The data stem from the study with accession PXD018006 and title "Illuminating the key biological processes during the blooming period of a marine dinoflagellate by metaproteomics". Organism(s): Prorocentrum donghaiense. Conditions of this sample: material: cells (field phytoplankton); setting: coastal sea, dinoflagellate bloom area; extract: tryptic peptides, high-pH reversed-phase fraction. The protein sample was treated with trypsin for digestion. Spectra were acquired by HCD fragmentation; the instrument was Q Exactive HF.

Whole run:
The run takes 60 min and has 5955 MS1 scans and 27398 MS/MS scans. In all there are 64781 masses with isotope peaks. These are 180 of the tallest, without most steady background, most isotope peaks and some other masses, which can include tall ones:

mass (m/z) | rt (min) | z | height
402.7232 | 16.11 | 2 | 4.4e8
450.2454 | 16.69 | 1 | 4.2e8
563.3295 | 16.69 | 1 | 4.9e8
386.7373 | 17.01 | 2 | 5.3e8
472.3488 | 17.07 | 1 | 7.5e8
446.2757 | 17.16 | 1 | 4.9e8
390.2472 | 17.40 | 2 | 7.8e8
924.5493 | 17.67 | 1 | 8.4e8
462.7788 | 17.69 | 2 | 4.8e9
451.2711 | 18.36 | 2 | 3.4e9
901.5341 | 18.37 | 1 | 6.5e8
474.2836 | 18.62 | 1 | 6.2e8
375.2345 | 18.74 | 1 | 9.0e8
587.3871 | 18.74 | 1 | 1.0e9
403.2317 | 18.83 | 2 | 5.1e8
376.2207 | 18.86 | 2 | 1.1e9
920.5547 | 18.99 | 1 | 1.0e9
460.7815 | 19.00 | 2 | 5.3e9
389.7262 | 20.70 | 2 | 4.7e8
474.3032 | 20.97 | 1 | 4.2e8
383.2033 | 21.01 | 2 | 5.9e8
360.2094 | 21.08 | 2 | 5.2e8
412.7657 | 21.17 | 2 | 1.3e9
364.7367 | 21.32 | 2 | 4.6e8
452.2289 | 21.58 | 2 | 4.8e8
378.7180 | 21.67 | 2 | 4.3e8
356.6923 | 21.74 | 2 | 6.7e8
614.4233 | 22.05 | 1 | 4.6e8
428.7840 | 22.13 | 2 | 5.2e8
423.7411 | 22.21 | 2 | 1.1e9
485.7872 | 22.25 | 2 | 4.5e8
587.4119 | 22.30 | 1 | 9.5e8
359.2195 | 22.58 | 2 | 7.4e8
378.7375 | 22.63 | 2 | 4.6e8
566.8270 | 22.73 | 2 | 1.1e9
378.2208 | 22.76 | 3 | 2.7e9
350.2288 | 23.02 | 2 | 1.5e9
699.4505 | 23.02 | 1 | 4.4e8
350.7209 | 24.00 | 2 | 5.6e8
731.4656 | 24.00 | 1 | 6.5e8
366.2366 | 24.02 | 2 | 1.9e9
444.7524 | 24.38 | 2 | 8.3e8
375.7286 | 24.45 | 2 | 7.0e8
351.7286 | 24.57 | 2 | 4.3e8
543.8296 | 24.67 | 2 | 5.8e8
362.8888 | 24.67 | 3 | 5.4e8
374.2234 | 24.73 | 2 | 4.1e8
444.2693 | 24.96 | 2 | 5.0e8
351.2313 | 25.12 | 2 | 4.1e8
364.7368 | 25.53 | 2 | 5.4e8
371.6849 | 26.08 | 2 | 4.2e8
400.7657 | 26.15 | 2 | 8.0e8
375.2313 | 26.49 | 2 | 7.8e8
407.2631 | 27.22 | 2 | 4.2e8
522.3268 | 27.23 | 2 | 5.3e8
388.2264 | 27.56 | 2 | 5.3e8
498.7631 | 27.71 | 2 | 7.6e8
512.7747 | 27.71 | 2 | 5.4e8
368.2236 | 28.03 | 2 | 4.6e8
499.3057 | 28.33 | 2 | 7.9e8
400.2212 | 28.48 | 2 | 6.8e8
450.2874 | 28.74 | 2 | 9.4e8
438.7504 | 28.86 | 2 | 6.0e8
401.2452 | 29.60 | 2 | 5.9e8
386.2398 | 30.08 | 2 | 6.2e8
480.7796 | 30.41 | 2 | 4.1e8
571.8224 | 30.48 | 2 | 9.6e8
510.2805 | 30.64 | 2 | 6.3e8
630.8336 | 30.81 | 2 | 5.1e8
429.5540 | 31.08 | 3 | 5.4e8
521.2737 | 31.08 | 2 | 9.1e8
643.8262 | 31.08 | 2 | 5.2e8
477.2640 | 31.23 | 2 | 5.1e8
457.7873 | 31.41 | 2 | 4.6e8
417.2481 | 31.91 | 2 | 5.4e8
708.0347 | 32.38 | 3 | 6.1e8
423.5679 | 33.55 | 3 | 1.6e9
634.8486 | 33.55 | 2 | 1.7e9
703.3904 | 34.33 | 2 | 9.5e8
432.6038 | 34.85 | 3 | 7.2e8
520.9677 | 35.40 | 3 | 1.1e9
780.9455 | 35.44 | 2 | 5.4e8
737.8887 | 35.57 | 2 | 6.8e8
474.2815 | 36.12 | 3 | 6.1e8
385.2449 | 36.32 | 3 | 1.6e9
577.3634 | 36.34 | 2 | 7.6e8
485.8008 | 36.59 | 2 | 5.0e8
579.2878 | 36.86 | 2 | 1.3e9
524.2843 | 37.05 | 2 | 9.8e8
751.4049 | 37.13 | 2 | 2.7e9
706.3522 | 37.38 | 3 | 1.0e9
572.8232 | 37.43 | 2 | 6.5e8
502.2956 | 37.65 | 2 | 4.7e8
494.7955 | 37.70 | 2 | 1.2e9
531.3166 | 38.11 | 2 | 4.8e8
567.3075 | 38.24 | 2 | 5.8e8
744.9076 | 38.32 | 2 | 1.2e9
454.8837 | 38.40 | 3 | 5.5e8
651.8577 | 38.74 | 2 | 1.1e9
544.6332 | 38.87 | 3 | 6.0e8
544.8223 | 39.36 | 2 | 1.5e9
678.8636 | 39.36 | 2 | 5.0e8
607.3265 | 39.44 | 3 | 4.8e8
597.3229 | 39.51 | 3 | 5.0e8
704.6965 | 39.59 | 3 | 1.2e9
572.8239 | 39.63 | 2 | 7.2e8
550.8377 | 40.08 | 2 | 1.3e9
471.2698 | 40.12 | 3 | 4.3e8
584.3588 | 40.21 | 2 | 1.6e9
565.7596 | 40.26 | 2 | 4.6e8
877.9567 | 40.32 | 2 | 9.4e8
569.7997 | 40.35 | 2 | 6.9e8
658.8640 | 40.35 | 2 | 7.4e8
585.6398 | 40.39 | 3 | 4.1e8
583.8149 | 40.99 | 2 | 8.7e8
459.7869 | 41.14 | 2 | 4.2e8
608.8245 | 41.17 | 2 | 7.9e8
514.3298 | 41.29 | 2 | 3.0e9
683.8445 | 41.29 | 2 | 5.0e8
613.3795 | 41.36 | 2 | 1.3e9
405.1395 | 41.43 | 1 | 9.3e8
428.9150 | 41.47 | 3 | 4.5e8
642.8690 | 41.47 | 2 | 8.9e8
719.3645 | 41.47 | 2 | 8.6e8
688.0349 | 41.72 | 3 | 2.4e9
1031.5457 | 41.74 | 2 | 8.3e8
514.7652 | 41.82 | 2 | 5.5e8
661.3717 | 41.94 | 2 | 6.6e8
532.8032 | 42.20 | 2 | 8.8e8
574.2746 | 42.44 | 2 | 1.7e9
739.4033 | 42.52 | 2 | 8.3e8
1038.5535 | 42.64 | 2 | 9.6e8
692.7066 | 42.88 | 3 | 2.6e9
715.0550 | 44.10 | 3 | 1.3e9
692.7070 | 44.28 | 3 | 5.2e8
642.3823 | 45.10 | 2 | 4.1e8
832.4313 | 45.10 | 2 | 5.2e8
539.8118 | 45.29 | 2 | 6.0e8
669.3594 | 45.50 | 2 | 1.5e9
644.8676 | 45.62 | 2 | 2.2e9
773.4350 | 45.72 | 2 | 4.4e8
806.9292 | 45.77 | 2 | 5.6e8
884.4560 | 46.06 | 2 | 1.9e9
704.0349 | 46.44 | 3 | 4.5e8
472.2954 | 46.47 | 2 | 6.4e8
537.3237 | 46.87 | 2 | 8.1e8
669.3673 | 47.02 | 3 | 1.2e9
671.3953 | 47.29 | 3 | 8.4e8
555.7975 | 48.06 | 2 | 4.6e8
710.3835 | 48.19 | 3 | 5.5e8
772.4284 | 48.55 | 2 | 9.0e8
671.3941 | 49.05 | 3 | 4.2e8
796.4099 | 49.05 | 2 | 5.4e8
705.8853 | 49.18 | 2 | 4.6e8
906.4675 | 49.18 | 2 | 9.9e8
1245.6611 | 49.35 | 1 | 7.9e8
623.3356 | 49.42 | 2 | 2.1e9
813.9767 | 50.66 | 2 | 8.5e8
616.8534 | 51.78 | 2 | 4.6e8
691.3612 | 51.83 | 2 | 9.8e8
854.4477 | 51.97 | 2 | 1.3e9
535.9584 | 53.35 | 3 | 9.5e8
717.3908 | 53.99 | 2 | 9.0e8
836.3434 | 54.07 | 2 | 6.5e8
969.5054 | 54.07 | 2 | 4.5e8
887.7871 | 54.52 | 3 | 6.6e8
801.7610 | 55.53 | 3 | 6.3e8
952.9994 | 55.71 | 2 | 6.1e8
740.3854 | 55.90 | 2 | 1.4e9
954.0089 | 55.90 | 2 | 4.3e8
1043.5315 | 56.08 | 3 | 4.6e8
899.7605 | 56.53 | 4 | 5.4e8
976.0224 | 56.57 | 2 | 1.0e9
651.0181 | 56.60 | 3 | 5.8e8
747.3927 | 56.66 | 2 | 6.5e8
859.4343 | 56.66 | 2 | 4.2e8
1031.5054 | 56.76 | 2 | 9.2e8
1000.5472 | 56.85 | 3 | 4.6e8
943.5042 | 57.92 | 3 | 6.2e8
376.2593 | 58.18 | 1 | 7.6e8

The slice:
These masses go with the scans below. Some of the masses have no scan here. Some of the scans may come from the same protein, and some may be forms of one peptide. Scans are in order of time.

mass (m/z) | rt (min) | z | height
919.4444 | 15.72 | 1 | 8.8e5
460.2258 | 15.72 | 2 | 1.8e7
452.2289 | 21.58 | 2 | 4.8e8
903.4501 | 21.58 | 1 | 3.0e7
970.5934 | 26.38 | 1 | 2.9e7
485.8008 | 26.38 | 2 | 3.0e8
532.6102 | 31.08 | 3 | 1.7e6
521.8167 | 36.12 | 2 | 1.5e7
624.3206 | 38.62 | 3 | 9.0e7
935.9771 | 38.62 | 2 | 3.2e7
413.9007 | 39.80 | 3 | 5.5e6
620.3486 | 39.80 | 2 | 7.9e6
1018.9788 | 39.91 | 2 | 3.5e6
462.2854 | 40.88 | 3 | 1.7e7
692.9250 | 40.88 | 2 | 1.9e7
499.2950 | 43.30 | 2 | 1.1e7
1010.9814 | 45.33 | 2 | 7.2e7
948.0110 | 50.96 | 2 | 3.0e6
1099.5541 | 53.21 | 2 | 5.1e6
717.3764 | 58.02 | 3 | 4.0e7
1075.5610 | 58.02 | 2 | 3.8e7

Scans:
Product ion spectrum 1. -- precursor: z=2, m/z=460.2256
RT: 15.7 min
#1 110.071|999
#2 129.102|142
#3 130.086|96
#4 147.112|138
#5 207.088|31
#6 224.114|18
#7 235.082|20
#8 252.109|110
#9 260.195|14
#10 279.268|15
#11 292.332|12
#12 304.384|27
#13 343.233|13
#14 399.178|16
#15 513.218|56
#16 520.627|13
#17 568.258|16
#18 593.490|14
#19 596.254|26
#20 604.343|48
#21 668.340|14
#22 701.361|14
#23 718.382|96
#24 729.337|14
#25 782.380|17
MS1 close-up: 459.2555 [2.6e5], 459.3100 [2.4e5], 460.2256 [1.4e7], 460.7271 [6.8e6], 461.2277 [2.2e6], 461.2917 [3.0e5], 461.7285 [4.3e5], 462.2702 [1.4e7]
Proposed peptide: HNFNM[Oxidation]LK
Chance of being right: 0.99
Fragment ions: imm. H at 110.071, y1-H2O+ at 129.102, y1-NH3+ at 130.086, y1+ at 147.112, a2+ at 224.114, b2-NH3+ at 235.082, b2+ at 252.109, y2+ at 260.195, y3-CH4SO+ at 343.233, b3+ at 399.178, b4+ at 513.218, b5-CH4SO+ at 596.254, y5-CH4SO+ at 604.343, y5+ at 668.340, y6-CH4SO+ at 718.382, y6+ at 782.380

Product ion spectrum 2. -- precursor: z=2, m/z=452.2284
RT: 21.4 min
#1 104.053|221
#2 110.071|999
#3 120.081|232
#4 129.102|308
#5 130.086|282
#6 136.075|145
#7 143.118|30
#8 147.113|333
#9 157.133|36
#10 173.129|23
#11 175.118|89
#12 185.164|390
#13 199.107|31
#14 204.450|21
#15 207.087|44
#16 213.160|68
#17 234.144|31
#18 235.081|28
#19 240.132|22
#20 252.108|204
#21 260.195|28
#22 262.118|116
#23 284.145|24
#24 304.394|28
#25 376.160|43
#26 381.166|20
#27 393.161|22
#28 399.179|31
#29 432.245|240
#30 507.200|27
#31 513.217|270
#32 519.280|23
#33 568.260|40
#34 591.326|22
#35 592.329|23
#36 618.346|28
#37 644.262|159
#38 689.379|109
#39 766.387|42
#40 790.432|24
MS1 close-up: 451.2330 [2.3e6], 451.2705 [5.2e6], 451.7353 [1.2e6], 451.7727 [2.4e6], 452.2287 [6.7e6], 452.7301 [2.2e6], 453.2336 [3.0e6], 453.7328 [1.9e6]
Against scan 1, this peptide measures about 15.99 Da lighter. The peaks in common include that scan's b2+, b3+, b4+, y1+ and y2+. Shifted by that mass: that scan's y6+ to 766.387.
Proposed peptide: HNFNMLK
Chance of being right: 0.98
Fragment ions: imm. M at 104.053, imm. H at 110.071, imm. F at 120.081, y1-H2O+ at 129.102, y1-NH3+ at 130.086, y1+ at 147.113, b2-NH3+ at 235.081, b2+ at 252.108, y2+ at 260.195, int NF at 262.118, int NFN at 376.160, b3-H2O+ at 381.166, int FNM at 393.161, b3+ at 399.179, int NFNM at 507.200, b4+ at 513.217, b5+ at 644.262, y6+ at 766.387

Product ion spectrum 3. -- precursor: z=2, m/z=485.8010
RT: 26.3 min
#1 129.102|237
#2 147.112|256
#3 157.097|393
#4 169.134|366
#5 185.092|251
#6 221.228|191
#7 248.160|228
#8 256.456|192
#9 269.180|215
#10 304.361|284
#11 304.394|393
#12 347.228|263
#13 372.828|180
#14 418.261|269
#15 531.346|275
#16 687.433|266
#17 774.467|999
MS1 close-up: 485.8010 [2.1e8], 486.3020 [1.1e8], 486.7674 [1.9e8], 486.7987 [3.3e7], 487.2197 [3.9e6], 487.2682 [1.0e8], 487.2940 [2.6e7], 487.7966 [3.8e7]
Proposed peptide: VPSGVLAVTK
Chance of being right: 0.99
Fragment ions: y1-H2O+ at 129.102, y1+ at 147.112, int GV at 157.097, a2+ at 169.134, int PS at 185.092, y2+ at 248.160, y3+ at 347.228, y4+ at 418.261, y5+ at 531.346, y7+ at 687.433, y8+ at 774.467

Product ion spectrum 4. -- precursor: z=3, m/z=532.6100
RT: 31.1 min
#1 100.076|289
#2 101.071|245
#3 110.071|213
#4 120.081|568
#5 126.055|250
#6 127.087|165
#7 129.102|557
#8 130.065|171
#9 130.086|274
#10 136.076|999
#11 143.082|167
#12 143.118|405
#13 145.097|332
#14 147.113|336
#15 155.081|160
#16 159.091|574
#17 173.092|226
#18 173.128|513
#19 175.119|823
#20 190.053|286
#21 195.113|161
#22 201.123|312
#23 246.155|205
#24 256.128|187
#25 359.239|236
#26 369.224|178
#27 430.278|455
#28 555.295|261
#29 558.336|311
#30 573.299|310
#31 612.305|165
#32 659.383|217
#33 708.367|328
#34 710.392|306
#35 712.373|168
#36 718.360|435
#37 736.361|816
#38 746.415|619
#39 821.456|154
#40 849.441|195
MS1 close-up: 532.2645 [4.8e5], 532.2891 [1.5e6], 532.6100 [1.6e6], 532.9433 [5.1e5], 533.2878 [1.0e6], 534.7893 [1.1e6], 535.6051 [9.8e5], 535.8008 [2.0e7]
Proposed peptide: ATTVD[Methyl]TFKGVAQMGR
Chance of being right: 0.25
Runners-up: ATTVDTFK[Methyl]GVAQMGR, 0.15; none of these, 0.60
Fragment ions, taking the likeliest candidate: imm. Q at 101.071, imm. F at 120.081, a2+ at 145.097, b2-H2O+ at 155.081, b2+ at 173.092, y1+ at 175.119, b3-H2O+ at 256.128, y11++ at 612.305, y13++ at 712.373, y7+ at 718.360

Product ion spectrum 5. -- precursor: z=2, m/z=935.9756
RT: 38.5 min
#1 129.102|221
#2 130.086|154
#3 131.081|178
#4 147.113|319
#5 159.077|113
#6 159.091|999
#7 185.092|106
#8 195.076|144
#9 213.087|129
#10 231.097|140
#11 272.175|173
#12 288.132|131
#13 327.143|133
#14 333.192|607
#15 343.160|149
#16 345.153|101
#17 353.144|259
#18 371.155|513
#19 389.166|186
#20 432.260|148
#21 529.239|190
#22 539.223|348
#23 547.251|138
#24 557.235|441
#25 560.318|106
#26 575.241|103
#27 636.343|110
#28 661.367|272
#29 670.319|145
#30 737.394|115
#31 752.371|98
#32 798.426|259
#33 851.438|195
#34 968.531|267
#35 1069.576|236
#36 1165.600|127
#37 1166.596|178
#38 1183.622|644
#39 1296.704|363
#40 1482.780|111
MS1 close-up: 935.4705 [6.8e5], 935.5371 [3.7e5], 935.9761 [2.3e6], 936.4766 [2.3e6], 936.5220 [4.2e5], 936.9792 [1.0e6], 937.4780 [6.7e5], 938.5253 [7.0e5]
Proposed peptide: ETGTWINTGLHTQVWK
Chance of being right: 0.99
Fragment ions: y1-H2O+ at 129.102, y1-NH3+ at 130.086, int TG-CO at 131.081, y1+ at 147.113, int TG at 159.077, imm. W at 159.091, b2-H2O+ at 213.087, b2+ at 231.097, int TW at 288.132, int GTW-H2O at 327.143, y2+ at 333.192, int GTW at 345.153, b4-H2O+ at 371.155, b4+ at 389.166, y3+ at 432.260, a5+ at 547.251, b5-H2O+ at 557.235, y4+ at 560.318, b5+ at 575.241, y5+ at 661.367, b6-H2O+ at 670.319, y6+ at 798.426, y8+ at 968.531, y9+ at 1069.576, y10-H2O+ at 1165.600, y10-NH3+ at 1166.596, y10+ at 1183.622, y11+ at 1296.704, y12+ at 1482.780

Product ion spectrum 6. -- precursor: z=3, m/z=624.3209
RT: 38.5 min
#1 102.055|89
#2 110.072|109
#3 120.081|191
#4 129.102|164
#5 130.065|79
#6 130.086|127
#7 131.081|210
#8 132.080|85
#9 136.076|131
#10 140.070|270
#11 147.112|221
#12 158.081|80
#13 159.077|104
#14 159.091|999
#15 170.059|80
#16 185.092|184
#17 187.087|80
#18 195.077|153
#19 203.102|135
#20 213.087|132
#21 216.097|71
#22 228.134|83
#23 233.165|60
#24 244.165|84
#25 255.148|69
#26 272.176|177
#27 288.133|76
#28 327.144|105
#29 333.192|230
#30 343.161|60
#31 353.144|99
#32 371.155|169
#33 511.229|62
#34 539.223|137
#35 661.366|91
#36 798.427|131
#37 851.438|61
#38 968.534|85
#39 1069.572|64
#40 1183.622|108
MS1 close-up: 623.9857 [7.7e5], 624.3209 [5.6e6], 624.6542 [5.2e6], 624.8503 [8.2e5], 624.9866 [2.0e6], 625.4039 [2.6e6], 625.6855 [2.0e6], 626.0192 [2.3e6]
The same neutral mass as scan 5, at another charge and at about the same time. The peaks in common include that scan's y1+, y2+, y5+, y6+, y8+, y9+ and y10+.
Proposed peptide: ETGTWINTGLHTQVWK
Chance of being right: 0.90
Fragment ions: a1+ at 102.055, imm. H at 110.072, y1-H2O+ at 129.102, y1-NH3+ at 130.086, int TG-CO at 131.081, y1+ at 147.112, int TG at 159.077, imm. W at 159.091, a2+ at 203.102, b2-H2O+ at 213.087, int NT at 216.097, int IN at 228.134, int TW at 288.133, y2+ at 333.192, b4-H2O+ at 371.155, y5+ at 661.366, y6+ at 798.427, y8+ at 968.534, y9+ at 1069.572, y10+ at 1183.622

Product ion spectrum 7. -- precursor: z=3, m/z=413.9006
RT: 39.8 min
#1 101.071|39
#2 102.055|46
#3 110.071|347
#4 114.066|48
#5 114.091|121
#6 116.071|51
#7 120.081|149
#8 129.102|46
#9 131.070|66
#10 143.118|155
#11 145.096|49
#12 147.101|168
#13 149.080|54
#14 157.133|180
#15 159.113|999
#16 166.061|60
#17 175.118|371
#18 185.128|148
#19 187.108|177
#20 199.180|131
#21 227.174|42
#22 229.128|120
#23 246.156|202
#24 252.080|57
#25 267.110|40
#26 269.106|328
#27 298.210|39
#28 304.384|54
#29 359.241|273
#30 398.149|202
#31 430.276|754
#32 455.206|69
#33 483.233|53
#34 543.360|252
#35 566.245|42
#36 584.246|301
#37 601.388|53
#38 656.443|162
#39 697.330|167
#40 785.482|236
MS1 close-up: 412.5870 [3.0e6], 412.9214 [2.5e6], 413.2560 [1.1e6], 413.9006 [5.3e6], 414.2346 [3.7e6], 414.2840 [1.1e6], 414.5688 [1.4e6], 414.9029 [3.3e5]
Proposed peptide: SVMHEIIALAR
Chance of being right: 0.99
Fragment ions: imm. E at 102.055, imm. H at 110.071, int IA-CO at 157.133, a2+ at 159.113, y1+ at 175.118, int IA at 185.128, b2+ at 187.108, int II-CO at 199.180, int II at 227.174, y2-NH3+ at 229.128, y2+ at 246.156, int HE at 267.110, int MH at 269.106, int IIA at 298.210, y3+ at 359.241, int MHE at 398.149, y4+ at 430.276, b4+ at 455.206, y5+ at 543.360, b5-H2O+ at 566.245, b5+ at 584.246, y6+ at 656.443, b6+ at 697.330, y7+ at 785.482

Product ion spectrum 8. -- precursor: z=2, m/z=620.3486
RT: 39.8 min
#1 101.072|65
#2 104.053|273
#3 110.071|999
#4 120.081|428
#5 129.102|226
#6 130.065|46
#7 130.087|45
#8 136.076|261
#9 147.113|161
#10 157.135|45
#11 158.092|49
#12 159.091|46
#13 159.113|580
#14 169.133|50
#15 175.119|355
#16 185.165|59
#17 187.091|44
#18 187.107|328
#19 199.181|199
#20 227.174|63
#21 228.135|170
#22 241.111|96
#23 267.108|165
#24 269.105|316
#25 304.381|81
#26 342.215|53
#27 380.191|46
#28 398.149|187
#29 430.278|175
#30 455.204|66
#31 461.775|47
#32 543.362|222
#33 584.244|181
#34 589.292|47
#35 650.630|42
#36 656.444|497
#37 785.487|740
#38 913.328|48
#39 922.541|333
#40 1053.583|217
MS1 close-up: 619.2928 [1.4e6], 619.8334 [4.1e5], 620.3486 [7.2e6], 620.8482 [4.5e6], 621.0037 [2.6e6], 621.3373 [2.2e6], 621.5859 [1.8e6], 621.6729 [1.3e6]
The same neutral mass as scan 7, at another charge and at about the same time. Shared peaks include scan 7's b2+, b4+, b5+, y1+, y4+, y5+, y6+ and y7+.
Proposed peptide: SVMHEIIALAR
Chance of being right: 0.99
Fragment ions: imm. M at 104.053, imm. H at 110.071, y1-NH3+ at 158.092, a2+ at 159.113, y1+ at 175.119, b2+ at 187.107, int II-CO at 199.181, int II at 227.174, int MH-CO at 241.111, int HE at 267.108, int MH at 269.105, y3-NH3+ at 342.215, int HEI at 380.191, int MHE at 398.149, y4+ at 430.278, b4+ at 455.204, y8++ at 461.775, y5+ at 543.362, b5+ at 584.244, y6+ at 656.444, y7+ at 785.487, y8+ at 922.541, y9+ at 1053.583

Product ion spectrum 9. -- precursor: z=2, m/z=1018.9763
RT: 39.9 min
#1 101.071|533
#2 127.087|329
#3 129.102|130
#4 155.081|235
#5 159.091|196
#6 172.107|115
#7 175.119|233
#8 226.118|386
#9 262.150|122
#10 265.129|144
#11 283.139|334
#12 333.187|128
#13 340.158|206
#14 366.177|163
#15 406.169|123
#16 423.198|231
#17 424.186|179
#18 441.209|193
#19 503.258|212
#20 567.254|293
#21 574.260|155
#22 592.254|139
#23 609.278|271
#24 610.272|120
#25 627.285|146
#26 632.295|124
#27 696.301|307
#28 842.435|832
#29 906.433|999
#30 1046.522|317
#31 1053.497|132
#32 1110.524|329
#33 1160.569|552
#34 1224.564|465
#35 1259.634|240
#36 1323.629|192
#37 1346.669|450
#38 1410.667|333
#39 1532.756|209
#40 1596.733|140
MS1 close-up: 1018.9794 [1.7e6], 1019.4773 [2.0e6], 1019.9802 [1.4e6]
Proposed peptide: GPQGTWSVNGFPIESM[Oxidation]ASR
Chance of being right: 0.75
Runners-up: none of these, 0.25
Fragment ions: imm. Q at 101.071, a2+ at 127.087, b2+ at 155.081, imm. W at 159.091, y1+ at 175.119, int PQ at 226.118, y2+ at 262.150, b3-H2O+ at 265.129, b3+ at 283.139, y3+ at 333.187, b4+ at 340.158, b5-H2O+ at 423.198, b5-NH3+ at 424.186, b5+ at 441.209, y5-CH4SO+ at 503.258, y5+ at 567.254, b6-H2O+ at 609.278, b6+ at 627.285, y6-CH4SO+ at 632.295, y6+ at 696.301, y8-CH4SO+ at 842.435, y8+ at 906.433, y10-CH4SO+ at 1046.522, y9+ at 1053.497, y10+ at 1110.524, y11-CH4SO+ at 1160.569, y11+ at 1224.564, y12-CH4SO+ at 1259.634, y12+ at 1323.629, y13-CH4SO+ at 1346.669, y13+ at 1410.667, y14+ at 1596.733

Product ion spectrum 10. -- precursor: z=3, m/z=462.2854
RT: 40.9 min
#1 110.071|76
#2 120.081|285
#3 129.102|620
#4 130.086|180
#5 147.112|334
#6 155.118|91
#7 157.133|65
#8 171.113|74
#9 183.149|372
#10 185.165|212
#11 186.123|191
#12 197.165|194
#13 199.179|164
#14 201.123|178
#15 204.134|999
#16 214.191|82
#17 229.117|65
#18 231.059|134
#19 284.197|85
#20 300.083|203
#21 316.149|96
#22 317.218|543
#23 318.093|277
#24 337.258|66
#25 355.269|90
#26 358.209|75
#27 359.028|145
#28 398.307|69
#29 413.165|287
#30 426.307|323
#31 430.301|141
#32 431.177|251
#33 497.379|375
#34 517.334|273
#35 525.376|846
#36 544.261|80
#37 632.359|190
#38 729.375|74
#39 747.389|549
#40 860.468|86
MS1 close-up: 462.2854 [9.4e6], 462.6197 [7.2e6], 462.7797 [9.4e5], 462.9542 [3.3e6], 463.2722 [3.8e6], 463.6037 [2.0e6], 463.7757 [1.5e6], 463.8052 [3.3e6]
Proposed peptide: KILAVLDN[Deamidated]SLIGK
Chance of being right: 0.99
Fragment ions: y1-H2O+ at 129.102, y1-NH3+ at 130.086, y1+ at 147.112, int AV at 171.113, y2-H2O+ at 186.123, int SL at 201.123, y2+ at 204.134, a2+ at 214.191, int LD at 229.117, int DN[Deamidated] at 231.059, int LAV at 284.197, int DN[Deamidated]S-H2O at 300.083, int N[Deamidated]SL at 316.149, y3+ at 317.218, int DN[Deamidated]S at 318.093, b3-H2O+ at 337.258, b3+ at 355.269, b4+ at 426.307, y4+ at 430.301, int LDN[Deamidated]S at 431.177, a5+ at 497.379, y5+ at 517.334, b5+ at 525.376, y6+ at 632.359, y7-H2O+ at 729.375, y7+ at 747.389, y8+ at 860.468

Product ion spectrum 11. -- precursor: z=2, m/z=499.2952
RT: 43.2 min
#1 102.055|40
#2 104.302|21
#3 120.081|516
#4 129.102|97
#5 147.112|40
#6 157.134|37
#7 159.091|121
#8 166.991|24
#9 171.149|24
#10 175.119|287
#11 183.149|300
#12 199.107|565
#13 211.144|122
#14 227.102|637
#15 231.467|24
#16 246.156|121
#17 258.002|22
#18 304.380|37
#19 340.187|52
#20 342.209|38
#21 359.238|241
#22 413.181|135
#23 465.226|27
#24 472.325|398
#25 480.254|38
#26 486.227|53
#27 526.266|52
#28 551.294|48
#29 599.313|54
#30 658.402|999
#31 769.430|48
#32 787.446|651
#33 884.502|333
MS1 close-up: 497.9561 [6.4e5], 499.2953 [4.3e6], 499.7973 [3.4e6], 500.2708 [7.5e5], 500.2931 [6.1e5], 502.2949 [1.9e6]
Proposed peptide: LPEWLLAR
Chance of being right: 0.99
Fragment ions: imm. E at 102.055, imm. W at 159.091, y1+ at 175.119, a2+ at 183.149, int PE-CO at 199.107, b2+ at 211.144, int PE at 227.102, y2+ at 246.156, b3+ at 340.187, y3+ at 359.238, int PEW at 413.181, y4+ at 472.325, b4+ at 526.266, y5+ at 658.402, y6-H2O+ at 769.430, y6+ at 787.446, y7+ at 884.502

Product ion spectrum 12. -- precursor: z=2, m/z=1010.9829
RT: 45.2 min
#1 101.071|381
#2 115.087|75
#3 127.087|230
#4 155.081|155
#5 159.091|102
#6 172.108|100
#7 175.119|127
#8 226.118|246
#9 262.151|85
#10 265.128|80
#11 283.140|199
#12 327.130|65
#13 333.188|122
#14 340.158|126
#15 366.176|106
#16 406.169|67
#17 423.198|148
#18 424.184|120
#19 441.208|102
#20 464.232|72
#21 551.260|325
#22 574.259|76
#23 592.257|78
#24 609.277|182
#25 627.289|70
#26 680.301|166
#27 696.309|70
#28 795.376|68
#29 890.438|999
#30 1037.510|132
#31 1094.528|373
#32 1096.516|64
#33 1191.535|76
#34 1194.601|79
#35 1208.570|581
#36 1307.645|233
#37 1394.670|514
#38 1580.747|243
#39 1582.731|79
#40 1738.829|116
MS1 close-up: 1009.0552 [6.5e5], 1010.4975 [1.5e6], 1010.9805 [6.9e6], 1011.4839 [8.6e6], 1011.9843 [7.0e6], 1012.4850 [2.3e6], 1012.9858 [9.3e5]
Proposed peptide: GPQGTWSVNGFPIESMASR
Chance of being right: 0.75
Runners-up: none of these, 0.25
Fragment ions: imm. Q at 101.071, a2+ at 127.087, b2+ at 155.081, imm. W at 159.091, y1+ at 175.119, int PQ at 226.118, y2+ at 262.151, b3-H2O+ at 265.128, b3+ at 283.140, y3+ at 333.188, b4+ at 340.158, b5-H2O+ at 423.198, b5-NH3+ at 424.184, b5+ at 441.208, y4+ at 464.232, y5+ at 551.260, b6-H2O+ at 609.277, b6+ at 627.289, y6+ at 680.301, b7-H2O+ at 696.309, b8-H2O+ at 795.376, y8+ at 890.438, y9+ at 1037.510, y10+ at 1094.528, y11-NH3+ at 1191.535, y11+ at 1208.570, y12+ at 1307.645, y13+ at 1394.670, y14+ at 1580.747, y16+ at 1738.829

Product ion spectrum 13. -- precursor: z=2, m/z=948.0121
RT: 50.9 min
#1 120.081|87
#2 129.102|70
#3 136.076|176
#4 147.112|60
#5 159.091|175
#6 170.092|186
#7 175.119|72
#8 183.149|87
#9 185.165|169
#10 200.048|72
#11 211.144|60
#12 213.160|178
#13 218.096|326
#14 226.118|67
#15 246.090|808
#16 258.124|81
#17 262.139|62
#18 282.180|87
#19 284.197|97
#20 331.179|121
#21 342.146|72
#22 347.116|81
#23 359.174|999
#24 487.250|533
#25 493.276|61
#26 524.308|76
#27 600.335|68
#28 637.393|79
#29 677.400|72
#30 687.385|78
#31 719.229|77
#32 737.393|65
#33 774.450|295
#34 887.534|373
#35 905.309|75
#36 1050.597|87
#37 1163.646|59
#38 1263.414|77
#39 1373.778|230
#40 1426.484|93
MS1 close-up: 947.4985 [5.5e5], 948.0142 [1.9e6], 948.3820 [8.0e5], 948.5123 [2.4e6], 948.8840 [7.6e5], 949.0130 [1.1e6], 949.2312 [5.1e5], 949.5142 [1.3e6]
Proposed peptide: NMLYPLALELHIPQDK
Chance of being right: 0.99
Fragment ions: y1-H2O+ at 129.102, imm. Y at 136.076, y1+ at 147.112, int PL-CO at 183.149, int PL at 211.144, a2+ at 218.096, int PQ at 226.118, b2+ at 246.090, y2+ at 262.139, int PLA at 282.180, a3+ at 331.179, b3-NH3+ at 342.146, b3+ at 359.174, y4+ at 487.250, int LELH at 493.276, int PLALE at 524.308, y5+ at 600.335, int PLALEL at 637.393, y6+ at 737.393, y10+ at 1163.646, y12+ at 1373.778

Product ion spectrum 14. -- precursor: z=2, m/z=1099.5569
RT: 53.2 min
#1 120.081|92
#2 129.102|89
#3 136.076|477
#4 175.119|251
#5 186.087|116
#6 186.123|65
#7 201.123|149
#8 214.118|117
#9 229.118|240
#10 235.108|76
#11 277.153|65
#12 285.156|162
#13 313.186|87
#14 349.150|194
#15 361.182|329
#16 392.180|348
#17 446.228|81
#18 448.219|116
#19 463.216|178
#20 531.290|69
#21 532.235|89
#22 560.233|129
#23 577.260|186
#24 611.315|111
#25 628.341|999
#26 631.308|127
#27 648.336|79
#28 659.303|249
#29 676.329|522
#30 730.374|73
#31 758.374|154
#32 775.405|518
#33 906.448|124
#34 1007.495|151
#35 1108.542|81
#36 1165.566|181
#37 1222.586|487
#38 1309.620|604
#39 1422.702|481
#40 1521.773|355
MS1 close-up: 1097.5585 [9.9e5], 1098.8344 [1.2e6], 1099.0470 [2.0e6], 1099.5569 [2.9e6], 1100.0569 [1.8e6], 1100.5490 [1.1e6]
Proposed peptide: none found

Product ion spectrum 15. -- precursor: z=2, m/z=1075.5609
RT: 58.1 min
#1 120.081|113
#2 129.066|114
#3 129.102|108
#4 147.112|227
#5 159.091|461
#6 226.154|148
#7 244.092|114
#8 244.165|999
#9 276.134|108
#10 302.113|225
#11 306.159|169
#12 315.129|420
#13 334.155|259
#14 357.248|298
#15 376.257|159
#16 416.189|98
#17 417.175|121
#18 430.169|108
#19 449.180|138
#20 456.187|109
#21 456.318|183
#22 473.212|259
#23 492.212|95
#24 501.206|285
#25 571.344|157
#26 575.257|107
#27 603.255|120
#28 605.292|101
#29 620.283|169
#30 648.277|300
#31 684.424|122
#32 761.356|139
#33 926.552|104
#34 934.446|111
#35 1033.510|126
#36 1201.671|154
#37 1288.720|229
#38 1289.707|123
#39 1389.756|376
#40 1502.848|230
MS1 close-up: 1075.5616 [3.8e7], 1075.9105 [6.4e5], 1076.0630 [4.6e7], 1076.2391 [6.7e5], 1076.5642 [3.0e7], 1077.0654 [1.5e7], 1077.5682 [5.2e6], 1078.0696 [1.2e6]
Proposed peptide: AGADWFITSFQEILDVLPK
Chance of being right: 0.99
Fragment ions: imm. F at 120.081, b2+ at 129.066, y1-H2O+ at 129.102, y1+ at 147.112, imm. W at 159.091, y2-H2O+ at 226.154, int GAD at 244.092, y2+ at 244.165, int FQ at 276.134, int DW at 302.113, int WF-CO at 306.159, b4+ at 315.129, int WF at 334.155, y3+ at 357.248, int GADW at 430.169, int DWF at 449.180, y4+ at 456.318, a5+ at 473.212, b5+ at 501.206, y5+ at 571.344, a6+ at 620.283, b6+ at 648.277, y6+ at 684.424, b7+ at 761.356, y8+ at 926.552, y10+ at 1201.671, y11+ at 1288.720, y12+ at 1389.756, y13+ at 1502.848

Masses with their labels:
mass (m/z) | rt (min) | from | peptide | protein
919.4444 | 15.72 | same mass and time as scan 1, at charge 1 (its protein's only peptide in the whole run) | HNFNM[Oxidation]LK | Uncharacterized protein (A0ABN9RAF6) (rests on one peptide)
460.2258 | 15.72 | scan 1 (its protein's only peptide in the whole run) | HNFNM[Oxidation]LK | Uncharacterized protein (A0ABN9RAF6) (rests on one peptide)
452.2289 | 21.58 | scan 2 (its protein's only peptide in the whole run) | HNFNMLK | Uncharacterized protein (A0ABN9RAF6) (rests on one peptide)
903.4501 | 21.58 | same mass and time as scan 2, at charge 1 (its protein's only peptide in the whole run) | HNFNMLK | Uncharacterized protein (A0ABN9RAF6) (rests on one peptide)
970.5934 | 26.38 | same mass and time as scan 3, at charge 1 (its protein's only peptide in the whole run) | VPSGVLAVTK | Chlorophyll a-b binding protein, chloroplastic (A0ABN9WLA4) (rests on one peptide)
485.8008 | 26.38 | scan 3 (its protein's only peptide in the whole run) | VPSGVLAVTK | Chlorophyll a-b binding protein, chloroplastic (A0ABN9WLA4) (rests on one peptide)
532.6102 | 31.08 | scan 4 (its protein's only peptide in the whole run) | ATTVD[Methyl]TFKGVAQMGR (only a guess) | GTP-eEF1A C-terminal domain-containing protein (A0ABN9UTB0), if the peptide is right (rests on one peptide)
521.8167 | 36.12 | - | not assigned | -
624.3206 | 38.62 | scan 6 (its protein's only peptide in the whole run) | ETGTWINTGLHTQVWK | Hexosyltransferase (A0ABN9WGX6) (rests on one peptide)
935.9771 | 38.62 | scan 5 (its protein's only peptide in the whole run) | ETGTWINTGLHTQVWK | Hexosyltransferase (A0ABN9WGX6) (rests on one peptide)
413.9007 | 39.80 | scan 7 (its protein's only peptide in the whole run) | SVMHEIIALAR | 2-dehydropantoate 2-reductase (A0ABN9P6B1) (rests on one peptide)
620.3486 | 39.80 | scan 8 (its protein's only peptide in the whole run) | SVMHEIIALAR | 2-dehydropantoate 2-reductase (A0ABN9P6B1) (rests on one peptide)
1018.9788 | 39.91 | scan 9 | GPQGTWSVNGFPIESM[Oxidation]ASR (uncertain) | -
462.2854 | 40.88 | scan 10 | KILAVLDN[Deamidated]SLIGK | 14-3-3 domain-containing protein (A0ABN9WB24)
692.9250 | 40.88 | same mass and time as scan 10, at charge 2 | KILAVLDN[Deamidated]SLIGK | 14-3-3 domain-containing protein (A0ABN9WB24)
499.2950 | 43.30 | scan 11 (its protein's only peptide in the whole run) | LPEWLLAR | Uncharacterized protein (A0ABN9QLX5) (rests on one peptide)
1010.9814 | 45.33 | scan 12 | GPQGTWSVNGFPIESMASR (uncertain) | -
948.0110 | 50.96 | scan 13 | NMLYPLALELHIPQDK | phosphoserine phosphatase (A0ABN9T8E8)
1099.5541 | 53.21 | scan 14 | not assigned | -
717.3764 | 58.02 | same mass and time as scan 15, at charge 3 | AGADWFITSFQEILDVLPK | phosphoserine phosphatase (A0ABN9T8E8)
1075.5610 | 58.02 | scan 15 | AGADWFITSFQEILDVLPK | phosphoserine phosphatase (A0ABN9T8E8)

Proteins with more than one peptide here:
- Scans 13 and 15: 2 peptides of phosphoserine phosphatase (PCOR1329_LOCUS36583, A0ABN9T8E8, Prorocentrum cordatum). These scans cover residues 183-198 and 278-296 of its 631 residues.